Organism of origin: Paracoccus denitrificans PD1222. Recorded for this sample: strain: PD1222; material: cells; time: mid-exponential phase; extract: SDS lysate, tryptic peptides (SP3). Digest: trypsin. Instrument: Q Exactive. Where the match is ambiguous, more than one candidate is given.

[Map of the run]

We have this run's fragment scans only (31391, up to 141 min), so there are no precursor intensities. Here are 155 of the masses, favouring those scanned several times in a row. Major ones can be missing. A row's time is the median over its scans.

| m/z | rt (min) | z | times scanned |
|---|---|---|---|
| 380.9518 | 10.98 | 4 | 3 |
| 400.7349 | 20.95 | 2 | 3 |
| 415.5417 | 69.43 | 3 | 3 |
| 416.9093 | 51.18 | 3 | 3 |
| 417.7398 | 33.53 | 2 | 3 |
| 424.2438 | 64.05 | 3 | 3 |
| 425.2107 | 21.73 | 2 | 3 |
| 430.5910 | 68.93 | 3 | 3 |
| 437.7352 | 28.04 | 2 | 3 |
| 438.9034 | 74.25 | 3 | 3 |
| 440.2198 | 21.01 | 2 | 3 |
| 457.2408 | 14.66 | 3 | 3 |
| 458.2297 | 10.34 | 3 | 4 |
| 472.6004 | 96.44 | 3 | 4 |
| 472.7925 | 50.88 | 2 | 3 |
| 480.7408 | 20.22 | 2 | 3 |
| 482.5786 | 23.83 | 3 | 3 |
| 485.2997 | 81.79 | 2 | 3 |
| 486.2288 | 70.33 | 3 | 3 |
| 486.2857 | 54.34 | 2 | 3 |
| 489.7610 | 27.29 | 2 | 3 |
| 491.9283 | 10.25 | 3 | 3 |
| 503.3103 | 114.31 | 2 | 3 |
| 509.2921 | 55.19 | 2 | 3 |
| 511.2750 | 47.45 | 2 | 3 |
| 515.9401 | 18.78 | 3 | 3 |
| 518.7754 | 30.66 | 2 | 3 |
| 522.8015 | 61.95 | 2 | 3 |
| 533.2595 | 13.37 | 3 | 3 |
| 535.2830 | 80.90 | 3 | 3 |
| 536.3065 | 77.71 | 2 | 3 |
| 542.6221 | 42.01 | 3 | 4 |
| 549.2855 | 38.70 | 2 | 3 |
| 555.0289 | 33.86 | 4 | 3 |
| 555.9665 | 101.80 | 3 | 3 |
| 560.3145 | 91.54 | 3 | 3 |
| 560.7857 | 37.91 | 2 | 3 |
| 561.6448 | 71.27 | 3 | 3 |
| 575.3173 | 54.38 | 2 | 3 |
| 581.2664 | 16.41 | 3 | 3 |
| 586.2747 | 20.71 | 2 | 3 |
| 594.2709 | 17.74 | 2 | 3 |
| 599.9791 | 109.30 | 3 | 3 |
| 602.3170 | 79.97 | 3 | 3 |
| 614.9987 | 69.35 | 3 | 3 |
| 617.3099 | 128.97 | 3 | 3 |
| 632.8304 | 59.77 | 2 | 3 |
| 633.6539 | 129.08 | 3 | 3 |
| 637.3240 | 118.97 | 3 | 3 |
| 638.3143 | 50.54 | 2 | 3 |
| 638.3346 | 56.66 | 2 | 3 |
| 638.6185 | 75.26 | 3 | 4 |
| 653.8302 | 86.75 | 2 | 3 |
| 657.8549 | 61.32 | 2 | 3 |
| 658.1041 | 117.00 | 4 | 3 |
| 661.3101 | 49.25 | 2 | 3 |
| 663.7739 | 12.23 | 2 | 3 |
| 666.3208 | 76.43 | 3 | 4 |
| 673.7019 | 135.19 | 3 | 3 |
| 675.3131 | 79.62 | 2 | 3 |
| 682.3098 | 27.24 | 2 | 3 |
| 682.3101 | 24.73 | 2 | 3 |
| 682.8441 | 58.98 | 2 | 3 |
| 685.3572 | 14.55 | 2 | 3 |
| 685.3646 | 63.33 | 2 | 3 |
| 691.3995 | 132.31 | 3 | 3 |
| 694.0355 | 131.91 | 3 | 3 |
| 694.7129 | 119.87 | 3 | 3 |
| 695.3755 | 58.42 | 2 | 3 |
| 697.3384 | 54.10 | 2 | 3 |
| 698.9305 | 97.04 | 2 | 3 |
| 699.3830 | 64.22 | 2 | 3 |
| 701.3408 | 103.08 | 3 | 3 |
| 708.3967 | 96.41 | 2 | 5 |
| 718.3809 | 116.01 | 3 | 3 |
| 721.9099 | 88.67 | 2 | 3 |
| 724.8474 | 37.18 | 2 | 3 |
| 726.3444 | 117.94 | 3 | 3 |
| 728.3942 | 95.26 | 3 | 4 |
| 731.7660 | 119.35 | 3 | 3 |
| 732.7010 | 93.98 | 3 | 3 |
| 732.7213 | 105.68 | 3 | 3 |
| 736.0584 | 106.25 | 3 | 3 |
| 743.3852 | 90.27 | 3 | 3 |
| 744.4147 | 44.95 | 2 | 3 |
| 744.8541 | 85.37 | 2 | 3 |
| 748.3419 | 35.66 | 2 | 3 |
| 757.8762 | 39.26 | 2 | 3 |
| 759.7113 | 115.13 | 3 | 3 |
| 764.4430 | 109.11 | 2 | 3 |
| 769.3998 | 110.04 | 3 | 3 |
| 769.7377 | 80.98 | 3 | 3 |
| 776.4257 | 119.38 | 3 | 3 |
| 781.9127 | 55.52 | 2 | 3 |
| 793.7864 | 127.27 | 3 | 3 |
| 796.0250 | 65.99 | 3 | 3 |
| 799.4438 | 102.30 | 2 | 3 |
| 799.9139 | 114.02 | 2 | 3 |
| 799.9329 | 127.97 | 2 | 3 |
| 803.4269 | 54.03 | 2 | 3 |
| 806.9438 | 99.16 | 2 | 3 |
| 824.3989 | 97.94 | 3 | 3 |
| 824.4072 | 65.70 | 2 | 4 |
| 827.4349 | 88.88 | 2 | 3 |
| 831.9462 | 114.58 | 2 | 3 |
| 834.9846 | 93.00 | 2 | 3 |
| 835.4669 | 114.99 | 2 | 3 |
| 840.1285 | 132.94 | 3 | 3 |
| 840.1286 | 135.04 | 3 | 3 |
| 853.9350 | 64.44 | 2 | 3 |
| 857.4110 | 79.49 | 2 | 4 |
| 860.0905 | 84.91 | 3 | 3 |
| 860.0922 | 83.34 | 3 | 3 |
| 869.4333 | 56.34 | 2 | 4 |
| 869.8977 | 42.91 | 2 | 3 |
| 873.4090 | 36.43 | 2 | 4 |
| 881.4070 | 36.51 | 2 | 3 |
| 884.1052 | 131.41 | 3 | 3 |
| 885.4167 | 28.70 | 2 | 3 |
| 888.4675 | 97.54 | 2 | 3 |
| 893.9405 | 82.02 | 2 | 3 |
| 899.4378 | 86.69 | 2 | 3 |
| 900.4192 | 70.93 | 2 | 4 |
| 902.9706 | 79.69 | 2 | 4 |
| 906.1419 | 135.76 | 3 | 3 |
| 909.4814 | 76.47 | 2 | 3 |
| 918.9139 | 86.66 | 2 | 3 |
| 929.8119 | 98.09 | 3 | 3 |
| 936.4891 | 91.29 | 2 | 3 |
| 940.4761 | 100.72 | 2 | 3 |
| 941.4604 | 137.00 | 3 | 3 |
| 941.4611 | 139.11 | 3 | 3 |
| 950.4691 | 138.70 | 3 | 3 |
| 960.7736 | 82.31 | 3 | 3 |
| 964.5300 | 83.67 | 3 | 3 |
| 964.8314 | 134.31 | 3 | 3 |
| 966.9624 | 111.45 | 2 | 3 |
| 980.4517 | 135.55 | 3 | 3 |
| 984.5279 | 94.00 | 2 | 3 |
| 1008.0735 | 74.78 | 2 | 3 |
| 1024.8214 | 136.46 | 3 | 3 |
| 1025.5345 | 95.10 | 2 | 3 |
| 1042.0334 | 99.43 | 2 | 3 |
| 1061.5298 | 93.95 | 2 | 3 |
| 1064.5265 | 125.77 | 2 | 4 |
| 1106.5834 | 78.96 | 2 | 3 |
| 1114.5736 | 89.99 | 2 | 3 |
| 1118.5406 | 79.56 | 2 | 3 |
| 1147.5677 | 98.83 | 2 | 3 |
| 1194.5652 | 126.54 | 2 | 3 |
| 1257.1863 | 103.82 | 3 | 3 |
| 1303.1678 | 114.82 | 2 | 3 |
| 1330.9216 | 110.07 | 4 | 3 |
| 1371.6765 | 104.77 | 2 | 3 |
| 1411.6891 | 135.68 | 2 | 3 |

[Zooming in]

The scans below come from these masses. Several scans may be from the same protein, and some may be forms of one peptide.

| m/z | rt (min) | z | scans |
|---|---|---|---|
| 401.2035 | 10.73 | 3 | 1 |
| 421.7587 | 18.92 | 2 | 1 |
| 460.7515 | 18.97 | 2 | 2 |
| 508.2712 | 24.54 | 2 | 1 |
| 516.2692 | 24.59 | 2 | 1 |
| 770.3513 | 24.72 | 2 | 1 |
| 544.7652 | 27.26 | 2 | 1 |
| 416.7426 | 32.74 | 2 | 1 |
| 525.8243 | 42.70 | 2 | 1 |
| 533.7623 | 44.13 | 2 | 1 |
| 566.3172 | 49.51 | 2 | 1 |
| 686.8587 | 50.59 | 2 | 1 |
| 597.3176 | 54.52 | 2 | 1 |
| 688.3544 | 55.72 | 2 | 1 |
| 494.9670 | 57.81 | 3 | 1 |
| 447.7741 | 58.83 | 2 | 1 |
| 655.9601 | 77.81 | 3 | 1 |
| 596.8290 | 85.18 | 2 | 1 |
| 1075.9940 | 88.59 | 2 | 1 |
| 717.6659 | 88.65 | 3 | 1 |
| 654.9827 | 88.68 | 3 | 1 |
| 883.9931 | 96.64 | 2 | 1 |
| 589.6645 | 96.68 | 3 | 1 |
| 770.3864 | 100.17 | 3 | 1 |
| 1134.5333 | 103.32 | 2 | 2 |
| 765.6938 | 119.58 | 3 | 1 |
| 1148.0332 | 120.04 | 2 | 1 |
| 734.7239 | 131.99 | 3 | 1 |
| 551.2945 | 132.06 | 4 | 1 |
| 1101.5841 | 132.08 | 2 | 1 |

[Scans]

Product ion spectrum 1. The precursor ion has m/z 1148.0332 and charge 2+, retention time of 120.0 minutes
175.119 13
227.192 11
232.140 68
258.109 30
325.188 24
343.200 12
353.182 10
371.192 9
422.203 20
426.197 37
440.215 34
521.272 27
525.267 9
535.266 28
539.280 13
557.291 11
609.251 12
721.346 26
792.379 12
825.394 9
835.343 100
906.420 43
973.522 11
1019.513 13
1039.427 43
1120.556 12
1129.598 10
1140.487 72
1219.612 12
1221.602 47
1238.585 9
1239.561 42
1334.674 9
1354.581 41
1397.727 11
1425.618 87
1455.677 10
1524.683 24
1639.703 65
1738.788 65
What each peak is: [(175.119, "y1"), (232.140, "y2"), (258.109, "b3"), (343.200, "a4"), (353.182, "b4-H2O"), (371.192, "b4"), (440.215, "b5-H2O"), (539.280, "b6-H2O"), (557.291, "b6"), (609.251, "y5"), (835.343, "y7"), (1039.427, "y9"), (1140.487, "y10"), (1239.561, "y11"), (1354.581, "y12"), (1425.618, "y13"), (1524.683, "y14"), (1639.703, "y15"), (1738.788, "y16")]
Interpretation: EAGLSVVDVADVTGFPEMMDGR [99%]
From: Bifunctional purine biosynthesis protein PurH (purH, A1B5K8)

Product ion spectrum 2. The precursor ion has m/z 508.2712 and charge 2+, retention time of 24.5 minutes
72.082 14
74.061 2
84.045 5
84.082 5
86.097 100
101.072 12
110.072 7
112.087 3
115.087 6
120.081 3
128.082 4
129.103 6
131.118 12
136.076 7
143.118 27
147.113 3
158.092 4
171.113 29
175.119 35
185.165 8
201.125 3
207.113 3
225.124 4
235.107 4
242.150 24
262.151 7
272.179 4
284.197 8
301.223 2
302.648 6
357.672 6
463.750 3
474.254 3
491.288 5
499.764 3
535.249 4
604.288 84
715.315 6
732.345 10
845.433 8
What each peak is: [(72.082, "immonium V"), (84.045, "immonium Q-NH3"), (86.097, "immonium L/I"), (101.072, "immonium Q"), (112.087, "immonium R-NH3"), (143.118, "a2"), (158.092, "y1-NH3"), (171.113, "b2"), (175.119, "y1"), (242.150, "internal IQ"), (284.197, "b3"), (302.648, "y6++"), (357.672, "y7-H2O++"), (463.750, "y9-H2O++"), (499.764, "precursor-NH3++"), (604.288, "y6"), (715.315, "y7-NH3"), (732.345, "y7"), (845.433, "y8")]
Interpretation: AVIQPGGSMR [90%]
From: Bifunctional purine biosynthesis protein PurH (purH, A1B5K8)

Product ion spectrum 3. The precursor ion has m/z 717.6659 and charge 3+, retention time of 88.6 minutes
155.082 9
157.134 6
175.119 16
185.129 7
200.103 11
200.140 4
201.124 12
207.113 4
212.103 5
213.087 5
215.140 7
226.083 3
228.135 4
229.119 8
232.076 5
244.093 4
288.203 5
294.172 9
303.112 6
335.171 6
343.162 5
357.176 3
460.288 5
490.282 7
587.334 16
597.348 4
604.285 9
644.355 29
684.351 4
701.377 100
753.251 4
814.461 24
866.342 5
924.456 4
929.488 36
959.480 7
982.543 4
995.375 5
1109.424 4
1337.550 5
What each peak is: [(155.082, "internal GP"), (175.119, "y1"), (200.103, "b3"), (200.140, "internal NI-CO"), (201.124, "internal ID-CO"), (212.103, "internal GGP"), (226.083, "internal EN-H2O"), (228.135, "internal NI"), (229.119, "internal ID"), (244.093, "internal EN"), (288.203, "y2"), (294.172, "y5++"), (343.162, "internal NID"), (357.176, "internal IEN"), (490.282, "y4"), (587.334, "y5"), (644.355, "y6"), (684.351, "y7-NH3"), (701.377, "y7"), (753.251, "b7"), (814.461, "y8"), (866.342, "b8"), (929.488, "y9"), (995.375, "b9"), (1109.424, "b10")]
Interpretation: GAAYDDC[+57.0215]IENIDIGGPAMIR [99%]
From: Bifunctional purine biosynthesis protein PurH (purH, A1B5K8)

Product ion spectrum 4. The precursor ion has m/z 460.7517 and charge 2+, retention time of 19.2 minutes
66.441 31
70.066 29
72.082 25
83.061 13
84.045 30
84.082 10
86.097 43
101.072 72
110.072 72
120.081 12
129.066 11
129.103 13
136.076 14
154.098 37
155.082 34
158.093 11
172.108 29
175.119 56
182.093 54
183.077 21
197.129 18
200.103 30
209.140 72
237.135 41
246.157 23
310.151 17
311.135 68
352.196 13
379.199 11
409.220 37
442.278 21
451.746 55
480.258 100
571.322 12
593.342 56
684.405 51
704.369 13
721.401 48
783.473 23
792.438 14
What each peak is: [(84.045, "immonium Q-NH3"), (86.097, "immonium L/I"), (101.072, "a1"), (136.076, "immonium Y"), (158.093, "y1-NH3"), (172.108, "a2"), (175.119, "y1"), (182.093, "b2-H2O"), (183.077, "b2-NH3"), (200.103, "b2"), (246.157, "y2"), (310.151, "b3-H2O"), (311.135, "b3-NH3"), (409.220, "y3"), (451.746, "precursor-H2O++"), (480.258, "y4"), (593.342, "y5"), (704.369, "y6-NH3"), (721.401, "y6"), (792.438, "y7")]
Interpretation: QAQIAYAR [99%]
From: Bifunctional purine biosynthesis protein PurH (purH, A1B5K8)
Further peaks fit a co-eluting peptide: HVIEAPVR, charge 2, m/z 460.77; its peaks: b2 237.135, y4 442.278, y5 571.322, y6 684.405, y7 783.473

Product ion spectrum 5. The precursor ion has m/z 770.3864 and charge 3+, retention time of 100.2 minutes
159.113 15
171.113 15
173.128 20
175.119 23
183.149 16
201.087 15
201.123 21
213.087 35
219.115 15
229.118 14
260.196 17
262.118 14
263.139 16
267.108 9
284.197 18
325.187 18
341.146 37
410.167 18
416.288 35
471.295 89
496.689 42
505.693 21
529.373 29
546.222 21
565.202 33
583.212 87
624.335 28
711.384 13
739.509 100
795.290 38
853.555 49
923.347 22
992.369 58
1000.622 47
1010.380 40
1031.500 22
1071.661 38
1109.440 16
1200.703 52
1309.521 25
What each peak is: [(171.113, "internal LG"), (201.087, "internal EA"), (201.123, "internal VE-CO"), (213.087, "internal PD"), (219.115, "internal AF"), (229.118, "internal VE"), (260.196, "y2"), (262.118, "internal FN"), (267.108, "b2"), (284.197, "internal ILG"), (325.187, "internal NPI"), (341.146, "internal PDQ"), (416.288, "y4"), (496.689, "b10-H2O++"), (505.693, "b10++"), (529.373, "y5"), (546.222, "b11-H2O++"), (565.202, "b6-H2O"), (583.212, "b6"), (739.509, "y7"), (795.290, "b8"), (853.555, "y8"), (923.347, "b9"), (992.369, "b10-H2O"), (1000.622, "y9"), (1010.380, "b10"), (1071.661, "y10"), (1109.440, "b11"), (1200.703, "y11"), (1309.521, "b13")]
Interpretation: HEGDGSPDQSVEAFNPILGVIK [99%]
From: 3-keto-5-aminohexanoate cleavage protein (Pden_3578, A1B802)

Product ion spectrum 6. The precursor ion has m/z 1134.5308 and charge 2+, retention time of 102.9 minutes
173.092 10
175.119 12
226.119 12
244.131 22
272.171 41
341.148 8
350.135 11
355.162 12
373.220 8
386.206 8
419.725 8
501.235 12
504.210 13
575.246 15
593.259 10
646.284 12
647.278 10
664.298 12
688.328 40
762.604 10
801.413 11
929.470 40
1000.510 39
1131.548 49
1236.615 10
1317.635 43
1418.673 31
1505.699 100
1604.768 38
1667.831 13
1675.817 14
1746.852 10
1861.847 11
What each peak is: [(173.092, "b2"), (175.119, "y1"), (226.119, "b3-H2O"), (244.131, "b3"), (272.171, "y2"), (350.135, "internal AYD"), (373.220, "y3"), (504.210, "b5-H2O"), (575.246, "b6-H2O"), (593.259, "b6"), (646.284, "b7-H2O"), (664.298, "b7"), (688.328, "y6"), (801.413, "y7"), (929.470, "y9"), (1000.510, "y10"), (1131.548, "y11"), (1317.635, "y12"), (1418.673, "y13"), (1505.699, "y14"), (1604.768, "y15"), (1675.817, "y16"), (1746.852, "y17")]
Interpretation: TAAYDAAVSTWMAGAIGEETPR [99%]
From: Bifunctional purine biosynthesis protein PurH (purH, A1B5K8)

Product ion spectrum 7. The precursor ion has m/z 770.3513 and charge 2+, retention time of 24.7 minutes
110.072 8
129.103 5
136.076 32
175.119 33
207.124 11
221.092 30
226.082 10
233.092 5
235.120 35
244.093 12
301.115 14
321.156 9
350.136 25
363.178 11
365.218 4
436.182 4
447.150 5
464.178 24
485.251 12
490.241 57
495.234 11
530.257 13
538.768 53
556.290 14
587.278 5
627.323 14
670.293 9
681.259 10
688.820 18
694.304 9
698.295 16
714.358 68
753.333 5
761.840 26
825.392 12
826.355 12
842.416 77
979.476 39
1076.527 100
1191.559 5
What each peak is: [(110.072, "immonium H"), (136.076, "immonium Y"), (175.119, "y1"), (207.124, "internal PH-CO"), (221.092, "b2"), (226.082, "internal EN-H2O"), (235.120, "internal PH"), (244.093, "internal EN"), (301.115, "internal GEN"), (321.156, "y2-NH3"), (350.136, "b3"), (363.178, "internal PHQ"), (436.182, "a4"), (447.150, "b4-NH3"), (464.178, "b4"), (485.251, "y3"), (490.241, "y8++"), (530.257, "y9-NH3++"), (538.768, "y9++"), (556.290, "y4"), (587.278, "y10-NH3++"), (627.323, "y5"), (670.293, "a6"), (681.259, "b6-NH3"), (688.820, "y12++"), (698.295, "b6"), (714.358, "y6"), (761.840, "precursor-NH3++"), (825.392, "y7-NH3"), (826.355, "b7"), (842.416, "y7"), (979.476, "y8"), (1076.527, "y9")]
Interpretation: YGENPHQSAAFYR [99%]
From: Bifunctional purine biosynthesis protein PurH (purH, A1B5K8)

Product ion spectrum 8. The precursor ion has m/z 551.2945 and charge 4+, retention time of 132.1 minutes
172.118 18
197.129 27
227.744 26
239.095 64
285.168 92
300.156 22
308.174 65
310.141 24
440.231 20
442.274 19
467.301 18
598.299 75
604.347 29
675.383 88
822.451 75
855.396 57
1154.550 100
What each peak is: [(285.168, "b2"), (300.156, "internal LAD"), (598.299, "b5"), (604.347, "y5"), (675.383, "y6"), (822.451, "y7"), (855.396, "b7"), (1154.550, "b10")]
Interpretation: RQPTDQELADLLFAWTVAK [90%]
From: Bifunctional purine biosynthesis protein PurH (purH, A1B5K8)

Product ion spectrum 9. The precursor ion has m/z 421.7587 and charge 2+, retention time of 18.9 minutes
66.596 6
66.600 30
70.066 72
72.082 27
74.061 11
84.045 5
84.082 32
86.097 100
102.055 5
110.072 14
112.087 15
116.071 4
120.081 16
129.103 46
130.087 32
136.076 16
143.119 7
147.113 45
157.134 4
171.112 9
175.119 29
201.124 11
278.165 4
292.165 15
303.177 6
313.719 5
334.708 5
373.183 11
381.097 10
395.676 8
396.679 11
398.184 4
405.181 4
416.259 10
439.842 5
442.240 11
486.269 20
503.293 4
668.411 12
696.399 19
What each peak is: [(70.066, "immonium P"), (74.061, "a1"), (84.082, "immonium K-NH3"), (86.097, "immonium L/I"), (112.087, "immonium R-NH3"), (129.103, "y1-H2O"), (130.087, "y1-NH3"), (147.113, "y1"), (292.165, "b5++"), (313.719, "y5++"), (373.183, "b3"), (486.269, "b4"), (668.411, "a6"), (696.399, "b6")]
Interpretation: TDRIPLK [95%]
From: Bifunctional purine biosynthesis protein PurH (purH, A1B5K8)

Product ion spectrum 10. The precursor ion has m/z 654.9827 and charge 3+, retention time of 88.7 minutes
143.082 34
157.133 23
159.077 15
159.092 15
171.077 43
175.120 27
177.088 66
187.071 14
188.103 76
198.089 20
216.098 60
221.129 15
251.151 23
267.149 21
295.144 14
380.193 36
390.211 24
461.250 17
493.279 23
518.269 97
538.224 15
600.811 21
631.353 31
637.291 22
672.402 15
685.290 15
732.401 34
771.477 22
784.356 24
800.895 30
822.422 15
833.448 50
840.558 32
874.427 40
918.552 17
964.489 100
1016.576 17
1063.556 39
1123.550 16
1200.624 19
What each peak is: [(159.077, "internal GT"), (175.120, "y1"), (188.103, "a2"), (198.089, "b2-H2O"), (216.098, "b2"), (390.211, "y4"), (461.250, "y5"), (518.269, "y6"), (600.811, "y12++"), (631.353, "y7"), (732.401, "y8"), (800.895, "y16++"), (833.448, "y9"), (874.427, "y17++"), (964.489, "y10"), (1063.556, "y11"), (1200.624, "y12")]
Interpretation: NTFGDVEHVMTTLGAGGTR [99%]
From: 3-keto-5-aminohexanoate cleavage protein (Pden_3578, A1B802)

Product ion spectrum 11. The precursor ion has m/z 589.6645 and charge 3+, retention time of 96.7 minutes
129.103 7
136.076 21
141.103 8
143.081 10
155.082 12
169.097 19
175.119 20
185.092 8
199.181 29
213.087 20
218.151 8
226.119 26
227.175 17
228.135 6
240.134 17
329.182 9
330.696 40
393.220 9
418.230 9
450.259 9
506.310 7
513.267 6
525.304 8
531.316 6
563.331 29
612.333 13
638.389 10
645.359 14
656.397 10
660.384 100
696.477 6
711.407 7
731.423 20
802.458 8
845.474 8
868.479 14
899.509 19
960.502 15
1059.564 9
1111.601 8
What each peak is: [(141.103, "internal PA-CO"), (155.082, "internal PG"), (169.097, "internal PA"), (175.119, "y1"), (185.092, "internal PD-CO"), (199.181, "a2"), (213.087, "internal PD"), (226.119, "internal APG"), (227.175, "b2"), (228.135, "internal GGL"), (240.134, "internal PAA"), (329.182, "internal TGGL"), (330.696, "y6++"), (450.259, "y9++"), (506.310, "y4"), (525.304, "b6-H2O"), (563.331, "y5"), (638.389, "b7-H2O"), (656.397, "b7"), (660.384, "y6"), (731.423, "y7"), (802.458, "y8"), (868.479, "b9"), (899.509, "y9"), (1111.601, "y11")]
Interpretation: LLTTGGLPDPAAPGLAFR [99%]
From: Bifunctional purine biosynthesis protein PurH (purH, A1B5K8)
Further peaks fit a co-eluting peptide: AAAGELVVVDSLNIAEAK, charge 3, m/z 590.66; its peaks: b2 143.081, y2 218.151, y4 418.230, b6 513.267, y5 531.316, b7 612.333, y6 645.359, b8 711.407, y8 845.474, y9 960.502, y10 1059.564

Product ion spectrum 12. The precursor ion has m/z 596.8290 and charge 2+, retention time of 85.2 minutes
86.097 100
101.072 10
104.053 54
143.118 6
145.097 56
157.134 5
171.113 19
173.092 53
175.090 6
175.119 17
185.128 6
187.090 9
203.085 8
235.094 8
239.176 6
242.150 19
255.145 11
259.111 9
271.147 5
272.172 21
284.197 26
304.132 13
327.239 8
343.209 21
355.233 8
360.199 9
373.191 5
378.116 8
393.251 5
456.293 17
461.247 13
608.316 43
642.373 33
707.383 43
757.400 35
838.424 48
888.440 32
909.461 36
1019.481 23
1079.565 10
What each peak is: [(86.097, "immonium L/I"), (101.072, "immonium Q"), (104.053, "immonium M"), (143.118, "a2"), (157.134, "internal LA-CO"), (171.113, "b2"), (175.090, "internal AM-CO"), (175.119, "y1"), (185.128, "internal LA"), (203.085, "internal AM"), (242.150, "internal GLA"), (284.197, "b3"), (327.239, "a4"), (355.233, "b4"), (360.199, "y3"), (373.191, "internal GLAM"), (461.247, "y4"), (608.316, "y5"), (707.383, "y6"), (838.424, "y7"), (909.461, "y8"), (1079.565, "y10")]
Interpretation: LGLAMVFTGQR [99%]
From: Bifunctional purine biosynthesis protein PurH (purH, A1B5K8)
Further peaks fit a co-eluting peptide: TAMMDWLAPR, charge 2, m/z 596.29; its peaks: b2 173.092, y2 272.172, b3 304.132, y3 343.209, y4 456.293, y5 642.373, y6 757.400, y7 888.440, y8 1019.481

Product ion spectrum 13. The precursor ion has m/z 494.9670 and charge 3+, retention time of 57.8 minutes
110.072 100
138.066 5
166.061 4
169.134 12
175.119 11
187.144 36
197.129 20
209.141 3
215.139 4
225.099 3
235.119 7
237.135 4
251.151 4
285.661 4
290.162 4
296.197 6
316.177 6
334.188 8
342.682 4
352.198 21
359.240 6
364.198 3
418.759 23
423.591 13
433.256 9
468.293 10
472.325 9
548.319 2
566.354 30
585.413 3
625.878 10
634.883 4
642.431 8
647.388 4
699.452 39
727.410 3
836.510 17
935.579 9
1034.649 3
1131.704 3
What each peak is: [(110.072, "immonium H"), (175.119, "y1"), (187.144, "a2"), (197.129, "b2-H2O"), (209.141, "internal VH-CO"), (215.139, "b2"), (235.119, "internal HP"), (237.135, "internal VH"), (251.151, "internal LH"), (296.197, "internal PVV"), (334.188, "b3-H2O"), (352.198, "b3"), (359.240, "y3"), (418.759, "y8++"), (423.591, "y12+++"), (433.256, "internal HPVV"), (468.293, "y9++"), (472.325, "y4"), (548.319, "b5"), (566.354, "y11++"), (585.413, "y5"), (634.883, "y12++"), (642.431, "y6"), (647.388, "b6"), (699.452, "y7"), (836.510, "y8"), (935.579, "y9"), (1034.649, "y10"), (1131.704, "y11")]
Interpretation: TLHPVVHGGLLALR [99%]
From: Bifunctional purine biosynthesis protein PurH (purH, A1B5K8)

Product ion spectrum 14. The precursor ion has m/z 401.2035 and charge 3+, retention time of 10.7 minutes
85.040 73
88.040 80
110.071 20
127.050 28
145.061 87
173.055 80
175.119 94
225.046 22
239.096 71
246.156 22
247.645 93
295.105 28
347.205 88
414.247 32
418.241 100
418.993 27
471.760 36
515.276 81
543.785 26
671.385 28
What each peak is: [(88.040, "a1"), (145.061, "a2"), (173.055, "b2"), (175.119, "y1"), (246.156, "y2"), (347.205, "y3"), (414.247, "y8++"), (418.241, "y4"), (471.760, "y9++"), (515.276, "y10++"), (543.785, "y11++"), (671.385, "y7")]
Interpretation: DGSDRPGVATAR [99%]
From: Bifunctional purine biosynthesis protein PurH (purH, A1B5K8)

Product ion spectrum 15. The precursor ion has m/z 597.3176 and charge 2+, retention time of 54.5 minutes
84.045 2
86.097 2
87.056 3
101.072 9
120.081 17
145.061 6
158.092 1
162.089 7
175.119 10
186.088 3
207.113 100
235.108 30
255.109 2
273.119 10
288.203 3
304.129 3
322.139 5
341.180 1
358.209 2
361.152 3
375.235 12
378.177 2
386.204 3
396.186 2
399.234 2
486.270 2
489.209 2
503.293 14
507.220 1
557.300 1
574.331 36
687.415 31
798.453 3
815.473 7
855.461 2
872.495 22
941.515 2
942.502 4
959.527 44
What each peak is: [(84.045, "immonium Q-NH3"), (86.097, "immonium L/I"), (101.072, "immonium Q"), (120.081, "immonium F"), (145.061, "internal SG"), (158.092, "y1-NH3"), (175.119, "y1"), (186.088, "internal GQ"), (207.113, "a2"), (235.108, "b2"), (255.109, "internal SGQ-H2O"), (273.119, "internal SGQ"), (288.203, "y2"), (304.129, "b3-H2O"), (322.139, "b3"), (358.209, "y3-NH3"), (361.152, "b4-H2O"), (375.235, "y3"), (386.204, "internal SGQL"), (399.234, "y7-H2O++"), (486.270, "y4-NH3"), (489.209, "b5-H2O"), (503.293, "y4"), (507.220, "b5"), (557.300, "y5-NH3"), (574.331, "y5"), (687.415, "y6"), (798.453, "y7-NH3"), (815.473, "y7"), (855.461, "y8-NH3"), (872.495, "y8"), (941.515, "y9-H2O"), (942.502, "y9-NH3"), (959.527, "y9")]
Interpretation: SFSGQLAQSLR [99%]
From: Bifunctional purine biosynthesis protein PurH (purH, A1B5K8)

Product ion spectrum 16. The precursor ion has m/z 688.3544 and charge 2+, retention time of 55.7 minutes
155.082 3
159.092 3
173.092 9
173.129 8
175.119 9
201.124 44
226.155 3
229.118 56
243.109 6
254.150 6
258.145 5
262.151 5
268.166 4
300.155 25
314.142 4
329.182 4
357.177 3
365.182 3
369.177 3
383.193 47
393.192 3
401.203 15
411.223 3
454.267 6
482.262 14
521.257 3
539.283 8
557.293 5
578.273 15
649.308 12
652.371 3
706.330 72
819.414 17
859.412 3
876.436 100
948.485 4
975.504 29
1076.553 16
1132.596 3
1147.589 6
What each peak is: [(155.082, "internal AT-H2O"), (173.092, "internal AT"), (175.119, "y1"), (201.124, "a2"), (229.118, "b2"), (258.145, "internal TVG"), (262.151, "y2"), (300.155, "b3"), (329.182, "internal ATVG"), (383.193, "b4-H2O"), (393.192, "y3"), (401.203, "b4"), (482.262, "b5-H2O"), (539.283, "b6-H2O"), (557.293, "b6"), (578.273, "y5"), (649.308, "y6"), (652.371, "b7-H2O"), (706.330, "y7"), (819.414, "y8"), (859.412, "y9-NH3"), (876.436, "y9"), (975.504, "y10"), (1076.553, "y11"), (1147.589, "y12")]
Interpretation: DLATVGIGAGQMSR [99%]
From: Bifunctional purine biosynthesis protein PurH (purH, A1B5K8)

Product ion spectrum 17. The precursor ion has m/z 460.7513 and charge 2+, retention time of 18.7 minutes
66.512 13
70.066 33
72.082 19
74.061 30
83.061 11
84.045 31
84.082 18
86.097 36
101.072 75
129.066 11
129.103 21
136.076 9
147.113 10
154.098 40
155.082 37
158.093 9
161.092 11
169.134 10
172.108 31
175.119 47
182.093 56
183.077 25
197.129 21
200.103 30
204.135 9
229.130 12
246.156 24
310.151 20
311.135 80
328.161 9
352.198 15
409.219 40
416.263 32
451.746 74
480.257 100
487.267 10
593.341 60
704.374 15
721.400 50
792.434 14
The same precursor as scan 4. The peaks in common include scan 4's b2, y1, y2, y3, y4, y5, y6 and y7.
What each peak is: [(84.045, "immonium Q-NH3"), (86.097, "immonium L/I"), (101.072, "a1"), (136.076, "immonium Y"), (158.093, "y1-NH3"), (172.108, "a2"), (175.119, "y1"), (182.093, "b2-H2O"), (183.077, "b2-NH3"), (200.103, "b2"), (229.130, "y2-NH3"), (246.156, "y2"), (310.151, "b3-H2O"), (311.135, "b3-NH3"), (328.161, "b3"), (409.219, "y3"), (451.746, "precursor-H2O++"), (480.257, "y4"), (593.341, "y5"), (704.374, "y6-NH3"), (721.400, "y6"), (792.434, "y7")]
Interpretation: QAQIAYAR [99%]
From: Bifunctional purine biosynthesis protein PurH (purH, A1B5K8)

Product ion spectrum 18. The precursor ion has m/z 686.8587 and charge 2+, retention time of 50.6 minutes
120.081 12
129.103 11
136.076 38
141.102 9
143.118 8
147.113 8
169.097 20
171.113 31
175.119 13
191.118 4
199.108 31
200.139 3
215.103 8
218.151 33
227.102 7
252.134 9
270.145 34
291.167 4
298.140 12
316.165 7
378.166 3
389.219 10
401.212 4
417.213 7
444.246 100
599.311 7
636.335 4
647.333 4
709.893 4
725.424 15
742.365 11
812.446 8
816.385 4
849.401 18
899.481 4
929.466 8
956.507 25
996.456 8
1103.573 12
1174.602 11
What each peak is: [(120.081, "immonium F"), (129.103, "y1-H2O"), (141.102, "internal PA-CO"), (147.113, "y1"), (169.097, "internal PA"), (171.113, "a2"), (199.108, "b2"), (200.139, "y2-H2O"), (218.151, "y2"), (227.102, "internal PE"), (252.134, "b3-H2O"), (270.145, "b3"), (298.140, "internal PEA"), (316.165, "internal PAF"), (389.219, "a4"), (417.213, "b4"), (444.246, "y4"), (636.335, "y13++"), (725.424, "y7"), (812.446, "y8"), (816.385, "b9"), (899.481, "y9"), (929.466, "b10"), (956.507, "y10"), (1103.573, "y11"), (1174.602, "y12")]
Interpretation: TPAFGSSPAIPEAK [99%]
From: Putative L-sorbosone dehydrogenase (Pden_1949, A1B3E7)

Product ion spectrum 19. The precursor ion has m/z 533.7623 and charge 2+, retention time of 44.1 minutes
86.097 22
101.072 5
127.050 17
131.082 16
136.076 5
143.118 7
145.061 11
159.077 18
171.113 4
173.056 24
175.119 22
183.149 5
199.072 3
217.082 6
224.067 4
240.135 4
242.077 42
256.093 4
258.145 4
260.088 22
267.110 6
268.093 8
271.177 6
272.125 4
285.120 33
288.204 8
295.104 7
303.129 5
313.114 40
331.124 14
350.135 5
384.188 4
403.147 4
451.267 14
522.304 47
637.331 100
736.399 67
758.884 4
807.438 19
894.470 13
What each peak is: [(86.097, "immonium L/I"), (131.082, "internal SA-CO"), (136.076, "immonium Y"), (143.118, "internal AV-CO"), (145.061, "a2"), (159.077, "internal SA"), (171.113, "internal AV"), (173.056, "b2"), (175.119, "y1"), (240.135, "internal SAV-H2O"), (242.077, "b3-H2O"), (258.145, "internal SAV"), (260.088, "b3"), (271.177, "y2-NH3"), (288.204, "y2"), (303.129, "a4"), (313.114, "b4-H2O"), (331.124, "b4"), (350.135, "internal DAY"), (451.267, "y3"), (522.304, "y4"), (637.331, "y5"), (736.399, "y6"), (807.438, "y7"), (894.470, "y8")]
Interpretation: GDSAVDAYLR [99%]
From: Bifunctional purine biosynthesis protein PurH (purH, A1B5K8)

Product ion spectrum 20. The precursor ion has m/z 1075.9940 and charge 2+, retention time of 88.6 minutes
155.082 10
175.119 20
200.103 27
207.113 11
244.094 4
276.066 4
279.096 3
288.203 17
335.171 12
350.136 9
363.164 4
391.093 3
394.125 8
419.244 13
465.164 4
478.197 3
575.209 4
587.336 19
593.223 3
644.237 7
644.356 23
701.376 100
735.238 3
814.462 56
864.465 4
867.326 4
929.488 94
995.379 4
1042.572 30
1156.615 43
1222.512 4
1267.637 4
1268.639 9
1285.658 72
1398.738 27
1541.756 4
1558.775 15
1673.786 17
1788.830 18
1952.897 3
The same neutral mass as scan 3, in a different charge state and at about the same time. Shared peaks include scan 3's b9, y1, y2, y5, y6, y7, y8 and y9.
What each peak is: [(155.082, "internal GP"), (175.119, "y1"), (200.103, "b3"), (244.094, "internal EN"), (276.066, "internal DC[+57.0215]"), (279.096, "internal YD"), (288.203, "y2"), (335.171, "a4"), (350.136, "internal AYD"), (363.164, "b4"), (391.093, "internal DDC[+57.0215]"), (394.125, "internal YDD"), (419.244, "y3"), (465.164, "internal AYDD"), (478.197, "b5"), (575.209, "b6-H2O"), (587.336, "y5"), (593.223, "b6"), (644.356, "y6"), (701.376, "y7"), (735.238, "b7-H2O"), (814.462, "y8"), (929.488, "y9"), (995.379, "b9"), (1042.572, "y10"), (1156.615, "y11"), (1222.512, "b11"), (1267.637, "y12-H2O"), (1268.639, "y12-NH3"), (1285.658, "y12"), (1398.738, "y13"), (1541.756, "y14-NH3"), (1558.775, "y14"), (1673.786, "y15"), (1788.830, "y16")]
Interpretation: GAAYDDC[+57.0215]IENIDIGGPAMIR [99%]
From: Bifunctional purine biosynthesis protein PurH (purH, A1B5K8)

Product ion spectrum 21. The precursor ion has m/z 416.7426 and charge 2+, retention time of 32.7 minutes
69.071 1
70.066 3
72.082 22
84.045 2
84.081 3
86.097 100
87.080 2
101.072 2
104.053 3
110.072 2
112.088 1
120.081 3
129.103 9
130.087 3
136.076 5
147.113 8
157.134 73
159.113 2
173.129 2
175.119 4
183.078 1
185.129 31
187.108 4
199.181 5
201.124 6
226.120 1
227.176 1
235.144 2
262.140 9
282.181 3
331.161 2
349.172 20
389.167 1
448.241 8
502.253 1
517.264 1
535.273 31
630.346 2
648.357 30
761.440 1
What each peak is: [(72.082, "immonium V"), (84.081, "immonium K-NH3"), (86.097, "immonium L/I"), (129.103, "y1-H2O"), (130.087, "y1-NH3"), (147.113, "y1"), (157.134, "a2"), (159.113, "internal SV-CO"), (173.129, "internal IS-CO"), (185.129, "b2"), (187.108, "internal SV"), (199.181, "internal LI-CO"), (201.124, "internal IS"), (227.176, "internal LI"), (262.140, "y2"), (331.161, "y3-H2O"), (349.172, "y3"), (389.167, "internal SVSD"), (448.241, "y4"), (517.264, "y5-H2O"), (535.273, "y5"), (630.346, "y6-H2O"), (648.357, "y6"), (761.440, "y7")]
Interpretation: ALISVSDK [99%]
From: Bifunctional purine biosynthesis protein PurH (purH, A1B5K8)

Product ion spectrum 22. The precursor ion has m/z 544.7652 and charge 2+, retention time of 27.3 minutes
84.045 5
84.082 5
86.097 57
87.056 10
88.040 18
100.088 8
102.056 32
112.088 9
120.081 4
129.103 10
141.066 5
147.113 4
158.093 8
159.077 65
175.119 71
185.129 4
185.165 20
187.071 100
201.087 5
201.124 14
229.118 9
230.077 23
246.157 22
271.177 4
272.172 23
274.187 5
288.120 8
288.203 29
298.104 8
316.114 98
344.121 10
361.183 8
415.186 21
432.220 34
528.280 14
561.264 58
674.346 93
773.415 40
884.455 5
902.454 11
What each peak is: [(84.045, "immonium E-H2O"), (86.097, "immonium L/I"), (88.040, "a1"), (102.056, "immonium E"), (112.088, "immonium R-NH3"), (158.093, "y1-NH3"), (159.077, "a2"), (175.119, "y1"), (187.071, "b2"), (201.087, "internal AE"), (201.124, "internal EV-CO"), (229.118, "internal EV"), (288.120, "a3"), (298.104, "b3-H2O"), (316.114, "b3"), (361.183, "y3"), (415.186, "b4"), (432.220, "y4"), (561.264, "y5"), (674.346, "y6"), (773.415, "y7"), (884.455, "y8-H2O"), (902.454, "y8")]
Interpretation: DAEVIEAADR [99%]
From: Bifunctional purine biosynthesis protein PurH (purH, A1B5K8)

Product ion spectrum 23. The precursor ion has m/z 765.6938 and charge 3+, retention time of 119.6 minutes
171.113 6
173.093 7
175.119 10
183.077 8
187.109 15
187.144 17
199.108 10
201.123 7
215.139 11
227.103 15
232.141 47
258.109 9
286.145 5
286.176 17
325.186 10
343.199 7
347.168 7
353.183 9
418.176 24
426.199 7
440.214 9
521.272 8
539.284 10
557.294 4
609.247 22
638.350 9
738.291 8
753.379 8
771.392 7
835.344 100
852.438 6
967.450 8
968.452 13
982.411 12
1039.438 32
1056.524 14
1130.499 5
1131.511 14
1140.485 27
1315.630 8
Same neutral mass as scan 1, at another charge and at about the same time. The peaks in common include that scan's b3, b6, y1, y2, y5, y7, y9 and y10.
What each peak is: [(171.113, "internal GL"), (173.093, "a2"), (175.119, "y1"), (183.077, "b2-H2O"), (187.109, "internal SV"), (199.108, "internal PE-CO"), (201.123, "internal LS"), (227.103, "internal PE"), (232.141, "y2"), (258.109, "b3"), (286.176, "internal SVV"), (347.168, "y3"), (353.183, "b4-H2O"), (418.176, "y7++"), (440.214, "b5-H2O"), (539.284, "b6-H2O"), (557.294, "b6"), (609.247, "y5"), (638.350, "b7-H2O"), (738.291, "y6"), (753.379, "b8-H2O"), (771.392, "b8"), (835.344, "y7"), (982.411, "y8"), (1039.438, "y9"), (1056.524, "b11"), (1140.485, "y10")]
Interpretation: EAGLSVVDVADVTGFPEMMDGR [99%]
From: Bifunctional purine biosynthesis protein PurH (purH, A1B5K8)

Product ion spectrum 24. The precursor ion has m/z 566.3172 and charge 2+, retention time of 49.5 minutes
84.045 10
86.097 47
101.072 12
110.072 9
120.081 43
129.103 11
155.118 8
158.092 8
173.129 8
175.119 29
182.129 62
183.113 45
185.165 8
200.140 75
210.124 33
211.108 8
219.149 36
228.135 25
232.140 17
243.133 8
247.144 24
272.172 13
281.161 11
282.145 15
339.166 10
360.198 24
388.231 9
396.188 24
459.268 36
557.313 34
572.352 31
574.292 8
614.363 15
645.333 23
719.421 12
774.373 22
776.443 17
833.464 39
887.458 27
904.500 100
What each peak is: [(84.045, "immonium Q-NH3"), (86.097, "immonium L/I"), (101.072, "a1"), (120.081, "immonium F"), (158.092, "y1-NH3"), (175.119, "y1"), (200.140, "a2"), (210.124, "b2-H2O"), (211.108, "b2-NH3"), (228.135, "b2"), (232.140, "y2"), (281.161, "b3-H2O"), (282.145, "b3-NH3"), (339.166, "b4-NH3"), (360.198, "y3"), (396.188, "b5-NH3"), (459.268, "y4"), (557.313, "precursor-H2O++"), (572.352, "y5"), (719.421, "y6"), (776.443, "y7"), (833.464, "y8"), (904.500, "y9")]
Interpretation: QVAGGFLVQGR [99%]
From: Bifunctional purine biosynthesis protein PurH (purH, A1B5K8)

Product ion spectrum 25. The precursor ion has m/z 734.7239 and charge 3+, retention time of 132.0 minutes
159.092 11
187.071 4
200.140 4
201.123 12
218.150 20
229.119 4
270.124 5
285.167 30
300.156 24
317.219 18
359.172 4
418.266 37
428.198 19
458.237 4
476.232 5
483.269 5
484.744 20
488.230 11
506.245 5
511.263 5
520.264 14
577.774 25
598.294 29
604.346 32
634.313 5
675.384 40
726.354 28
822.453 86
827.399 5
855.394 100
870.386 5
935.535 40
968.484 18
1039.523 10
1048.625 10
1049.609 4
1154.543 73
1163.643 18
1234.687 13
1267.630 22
Same neutral mass as scan 8, at another charge and at about the same time. Recurring here: that scan's b2, b5, b7, b10, y5, y6 and y7.
What each peak is: [(159.092, "immonium W"), (187.071, "internal AD"), (200.140, "y2-H2O"), (201.123, "y2-NH3"), (218.150, "y2"), (229.119, "internal DL"), (285.167, "b2"), (300.156, "internal LAD"), (317.219, "y3"), (359.172, "internal AWT"), (418.266, "y4"), (428.198, "b7++"), (458.237, "internal AWTV"), (476.232, "b8-NH3++"), (483.269, "b4"), (484.744, "b8++"), (511.263, "b9-H2O++"), (520.264, "b9++"), (577.774, "b10++"), (598.294, "b5"), (604.346, "y5"), (634.313, "b11++"), (675.384, "y6"), (726.354, "b6"), (822.453, "y7"), (827.399, "a7"), (855.394, "b7"), (935.535, "y8"), (968.484, "b8"), (1039.523, "b9"), (1048.625, "y9"), (1154.543, "b10"), (1163.643, "y10"), (1234.687, "y11"), (1267.630, "b11")]
Interpretation: RQPTDQELADLLFAWTVAK [99%]
From: Bifunctional purine biosynthesis protein PurH (purH, A1B5K8)

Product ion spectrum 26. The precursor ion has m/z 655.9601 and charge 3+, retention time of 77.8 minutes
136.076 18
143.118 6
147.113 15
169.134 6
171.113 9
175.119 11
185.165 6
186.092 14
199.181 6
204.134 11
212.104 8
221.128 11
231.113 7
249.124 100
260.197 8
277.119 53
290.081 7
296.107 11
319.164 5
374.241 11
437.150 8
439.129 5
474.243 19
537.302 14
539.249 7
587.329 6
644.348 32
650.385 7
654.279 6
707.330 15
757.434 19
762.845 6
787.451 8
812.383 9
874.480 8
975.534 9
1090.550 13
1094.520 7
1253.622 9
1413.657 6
What each peak is: [(136.076, "immonium Y"), (147.113, "y1"), (249.124, "a2"), (260.197, "y2"), (277.119, "b2"), (290.081, "internal EC[+57.0215]"), (374.241, "y3"), (437.150, "internal FEC[+57.0215]"), (439.129, "internal C[+57.0215]YD"), (537.302, "y4"), (650.385, "y5"), (707.330, "y11++"), (762.845, "y12-H2O++"), (787.451, "y6"), (874.480, "y7"), (975.534, "y8"), (1090.550, "y9"), (1253.622, "y10"), (1413.657, "y11")]
Interpretation: FEFEC[+57.0215]YDTSHLYNLK [99%]
From: 3-keto-5-aminohexanoate cleavage protein (Pden_3578, A1B802)

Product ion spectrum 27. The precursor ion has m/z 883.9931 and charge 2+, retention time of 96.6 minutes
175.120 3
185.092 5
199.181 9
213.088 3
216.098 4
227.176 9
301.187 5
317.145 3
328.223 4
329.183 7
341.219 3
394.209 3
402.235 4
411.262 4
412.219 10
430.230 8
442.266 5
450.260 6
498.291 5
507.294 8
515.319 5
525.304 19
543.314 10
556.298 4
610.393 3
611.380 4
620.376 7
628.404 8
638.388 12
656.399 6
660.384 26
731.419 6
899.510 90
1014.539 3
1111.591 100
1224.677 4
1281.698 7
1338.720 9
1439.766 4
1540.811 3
Same neutral mass as scan 11, at another charge and at about the same time. The peaks in common include that scan's b2, b7, y1, y6, y7, y9, y9++ and y11.
What each peak is: [(175.120, "y1"), (185.092, "internal PD-CO"), (199.181, "a2"), (213.088, "internal PD"), (216.098, "internal TGG"), (227.176, "b2"), (317.145, "internal TTGG"), (328.223, "b3"), (329.183, "internal TGGL"), (394.209, "internal PAAPG"), (411.262, "b4-H2O"), (450.260, "y9++"), (507.294, "internal PAAPGL"), (515.319, "a6"), (525.304, "b6-H2O"), (543.314, "b6"), (556.298, "y11++"), (628.404, "a7"), (638.388, "b7-H2O"), (656.399, "b7"), (660.384, "y6"), (731.419, "y7"), (899.510, "y9"), (1014.539, "y10"), (1111.591, "y11"), (1224.677, "y12"), (1281.698, "y13"), (1338.720, "y14"), (1439.766, "y15"), (1540.811, "y16")]
Interpretation: LLTTGGLPDPAAPGLAFR [99%]
From: Bifunctional purine biosynthesis protein PurH (purH, A1B5K8)

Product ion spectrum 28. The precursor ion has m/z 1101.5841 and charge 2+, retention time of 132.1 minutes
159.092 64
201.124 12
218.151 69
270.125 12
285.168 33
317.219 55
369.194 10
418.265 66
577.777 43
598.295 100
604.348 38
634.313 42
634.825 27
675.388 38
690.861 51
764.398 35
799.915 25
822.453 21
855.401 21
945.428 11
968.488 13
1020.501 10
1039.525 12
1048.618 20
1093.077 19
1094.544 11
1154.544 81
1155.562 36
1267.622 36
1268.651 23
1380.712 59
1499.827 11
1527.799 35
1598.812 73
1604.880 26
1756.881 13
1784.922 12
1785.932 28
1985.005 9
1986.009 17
The same neutral mass as scan 25, at another charge and at about the same time. Recurring here: scan 25's b11++, y2, y3, y4, y5, y6, y7 and y9.
What each peak is: [(159.092, "immonium W"), (201.124, "y2-NH3"), (218.151, "y2"), (285.168, "b2"), (317.219, "y3"), (418.265, "y4"), (577.777, "b10++"), (598.295, "b5"), (604.348, "y5"), (634.313, "b11++"), (675.388, "y6"), (690.861, "b12++"), (764.398, "b13++"), (799.915, "b14++"), (822.453, "y7"), (855.401, "b7"), (968.488, "b8"), (1039.525, "b9"), (1048.618, "y9"), (1093.077, "precursor-NH3++"), (1154.544, "b10"), (1267.622, "b11"), (1380.712, "b12"), (1527.799, "b13"), (1598.812, "b14"), (1604.880, "y14"), (1784.922, "b15"), (1985.005, "b17"), (1986.009, "b17 13C")]
Interpretation: RQPTDQELADLLFAWTVAK [99%]
From: Bifunctional purine biosynthesis protein PurH (purH, A1B5K8)

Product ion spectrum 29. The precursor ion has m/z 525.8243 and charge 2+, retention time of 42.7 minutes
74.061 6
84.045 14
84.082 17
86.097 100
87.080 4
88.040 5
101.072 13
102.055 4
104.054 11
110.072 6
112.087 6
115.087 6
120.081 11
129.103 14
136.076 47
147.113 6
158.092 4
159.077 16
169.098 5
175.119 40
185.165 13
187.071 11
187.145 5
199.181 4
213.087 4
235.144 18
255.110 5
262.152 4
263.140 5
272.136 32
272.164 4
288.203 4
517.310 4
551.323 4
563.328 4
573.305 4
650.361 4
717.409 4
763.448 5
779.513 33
What each peak is: [(86.097, "immonium L/I"), (88.040, "immonium D"), (112.087, "immonium R-NH3"), (158.092, "y1-NH3"), (169.098, "internal PA"), (175.119, "y1"), (213.087, "internal DP"), (255.110, "b2-NH3"), (272.136, "b2"), (288.203, "y2"), (517.310, "precursor-NH3++"), (650.361, "b6"), (763.448, "b7"), (779.513, "y7")]
Interpretation: RDPAPLILR [99%]
From: DUF4174 domain-containing protein (Pden_3682, A1B8A5)

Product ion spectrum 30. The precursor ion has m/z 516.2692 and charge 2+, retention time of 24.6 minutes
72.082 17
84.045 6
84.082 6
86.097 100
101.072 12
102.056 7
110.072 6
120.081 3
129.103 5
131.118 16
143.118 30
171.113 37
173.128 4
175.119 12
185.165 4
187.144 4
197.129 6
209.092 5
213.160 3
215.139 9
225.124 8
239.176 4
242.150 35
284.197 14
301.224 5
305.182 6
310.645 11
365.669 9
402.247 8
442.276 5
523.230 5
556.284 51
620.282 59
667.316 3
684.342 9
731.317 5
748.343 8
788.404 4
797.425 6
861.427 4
Relative to scan 2, the neutral mass is about 16.00 Da heavier. Shared peaks include that scan's b2, b3 and y1. Moved by the same mass, divided by the ion's charge: scan 2's y6 to 620.282, y6++ to 310.645, y7 to 748.343, y8 to 861.427.
What each peak is: [(72.082, "immonium V"), (84.045, "immonium Q-NH3"), (86.097, "immonium L/I"), (101.072, "immonium Q"), (143.118, "a2"), (171.113, "b2"), (175.119, "y1"), (185.165, "internal VI-CO"), (213.160, "internal VI"), (242.150, "internal IQ"), (284.197, "b3"), (310.645, "y6++"), (365.669, "y7-H2O++"), (523.230, "y5"), (556.284, "y6-CH4SO"), (620.282, "y6"), (684.342, "y7-CH4SO"), (731.317, "y7-NH3"), (748.343, "y7"), (797.425, "y8-CH4SO"), (861.427, "y8")]
Interpretation: AVIQPGGSM[+15.9949]R [99%]
From: Bifunctional purine biosynthesis protein PurH (purH, A1B5K8)

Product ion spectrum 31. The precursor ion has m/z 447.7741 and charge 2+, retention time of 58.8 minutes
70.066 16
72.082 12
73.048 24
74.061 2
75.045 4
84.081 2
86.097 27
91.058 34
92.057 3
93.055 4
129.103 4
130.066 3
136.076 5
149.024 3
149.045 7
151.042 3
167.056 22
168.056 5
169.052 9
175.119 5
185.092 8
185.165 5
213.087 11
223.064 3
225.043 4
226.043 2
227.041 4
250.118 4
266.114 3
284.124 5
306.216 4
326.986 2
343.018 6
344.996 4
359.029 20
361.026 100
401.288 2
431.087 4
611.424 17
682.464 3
What each peak is: [(70.066, "immonium P"), (86.097, "immonium L/I"), (175.119, "y1"), (185.092, "a2"), (213.087, "b2"), (266.114, "b3-H2O"), (284.124, "b3"), (306.216, "y5++"), (401.288, "y3"), (611.424, "y5"), (682.464, "y6")]
Interpretation: DPAPLILR [98%]
From: DUF4174 domain-containing protein (Pden_3682, A1B8A5)

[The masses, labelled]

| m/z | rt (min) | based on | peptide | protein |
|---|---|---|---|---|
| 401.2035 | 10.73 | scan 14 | DGSDRPGVATAR | purH |
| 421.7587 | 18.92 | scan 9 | TDRIPLK | purH |
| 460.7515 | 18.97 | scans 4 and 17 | QAQIAYAR | purH |
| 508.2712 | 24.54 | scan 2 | AVIQPGGSMR | purH |
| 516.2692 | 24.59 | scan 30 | AVIQPGGSM[+15.9949]R | purH |
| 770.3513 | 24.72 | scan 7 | YGENPHQSAAFYR | purH |
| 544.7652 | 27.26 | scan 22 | DAEVIEAADR | purH |
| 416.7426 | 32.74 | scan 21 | ALISVSDK | purH |
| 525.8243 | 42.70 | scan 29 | RDPAPLILR | DUF4174 domain-containing protein (A1B8A5) |
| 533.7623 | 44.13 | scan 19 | GDSAVDAYLR | purH |
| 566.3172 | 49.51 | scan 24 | QVAGGFLVQGR | purH |
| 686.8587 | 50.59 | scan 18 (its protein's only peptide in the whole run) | TPAFGSSPAIPEAK | Putative L-sorbosone dehydrogenase (A1B3E7) (rests on one peptide) |
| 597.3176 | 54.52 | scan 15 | SFSGQLAQSLR | purH |
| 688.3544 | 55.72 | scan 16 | DLATVGIGAGQMSR | purH |
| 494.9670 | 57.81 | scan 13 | TLHPVVHGGLLALR | purH |
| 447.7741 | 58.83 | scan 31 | DPAPLILR | DUF4174 domain-containing protein (A1B8A5) |
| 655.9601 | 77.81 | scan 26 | FEFEC[+57.0215]YDTSHLYNLK | 3-keto-5-aminohexanoate cleavage protein (A1B802) |
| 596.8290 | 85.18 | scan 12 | LGLAMVFTGQR | purH |
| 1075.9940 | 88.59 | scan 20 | GAAYDDC[+57.0215]IENIDIGGPAMIR | purH |
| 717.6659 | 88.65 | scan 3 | GAAYDDC[+57.0215]IENIDIGGPAMIR | purH |
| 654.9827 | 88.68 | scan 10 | NTFGDVEHVMTTLGAGGTR | 3-keto-5-aminohexanoate cleavage protein (A1B802) |
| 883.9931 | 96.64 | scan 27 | LLTTGGLPDPAAPGLAFR | purH |
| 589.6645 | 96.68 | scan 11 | LLTTGGLPDPAAPGLAFR | purH |
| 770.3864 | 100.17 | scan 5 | HEGDGSPDQSVEAFNPILGVIK | 3-keto-5-aminohexanoate cleavage protein (A1B802) |
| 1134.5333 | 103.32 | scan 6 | TAAYDAAVSTWMAGAIGEETPR | purH |
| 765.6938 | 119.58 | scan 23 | EAGLSVVDVADVTGFPEMMDGR | purH |
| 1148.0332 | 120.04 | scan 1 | EAGLSVVDVADVTGFPEMMDGR | purH |
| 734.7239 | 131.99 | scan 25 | RQPTDQELADLLFAWTVAK | purH |
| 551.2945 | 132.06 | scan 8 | RQPTDQELADLLFAWTVAK | purH |
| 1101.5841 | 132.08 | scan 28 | RQPTDQELADLLFAWTVAK | purH |

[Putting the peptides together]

- Scans 1, 2, 3, 4, 6, 7, 8, 9, 11, 12, 13, 14, 15, 16, 17, 19, 20, 21, 22, 23, 24, 25, 27, 28 and 30: 18 peptides of Bifunctional purine biosynthesis protein PurH (purH, A1B5K8). These scans cover residues 2-8, 10-17, 46-67, 70-83, 117-136, 176-205, 208-243, 290-299, 356-384, 400-418, 430-443 and 495-525 of its 529 residues.
- Scans 5, 10 and 26: 3 peptides of 3-keto-5-aminohexanoate cleavage protein (Pden_3578, A1B802). These scans cover residues 54-75 and 149-182 of its 310 residues.
- Scans 29 and 31: 2 peptides of DUF4174 domain-containing protein (Pden_3682, A1B8A5). These scans cover residues 98-106 of its 175 residues.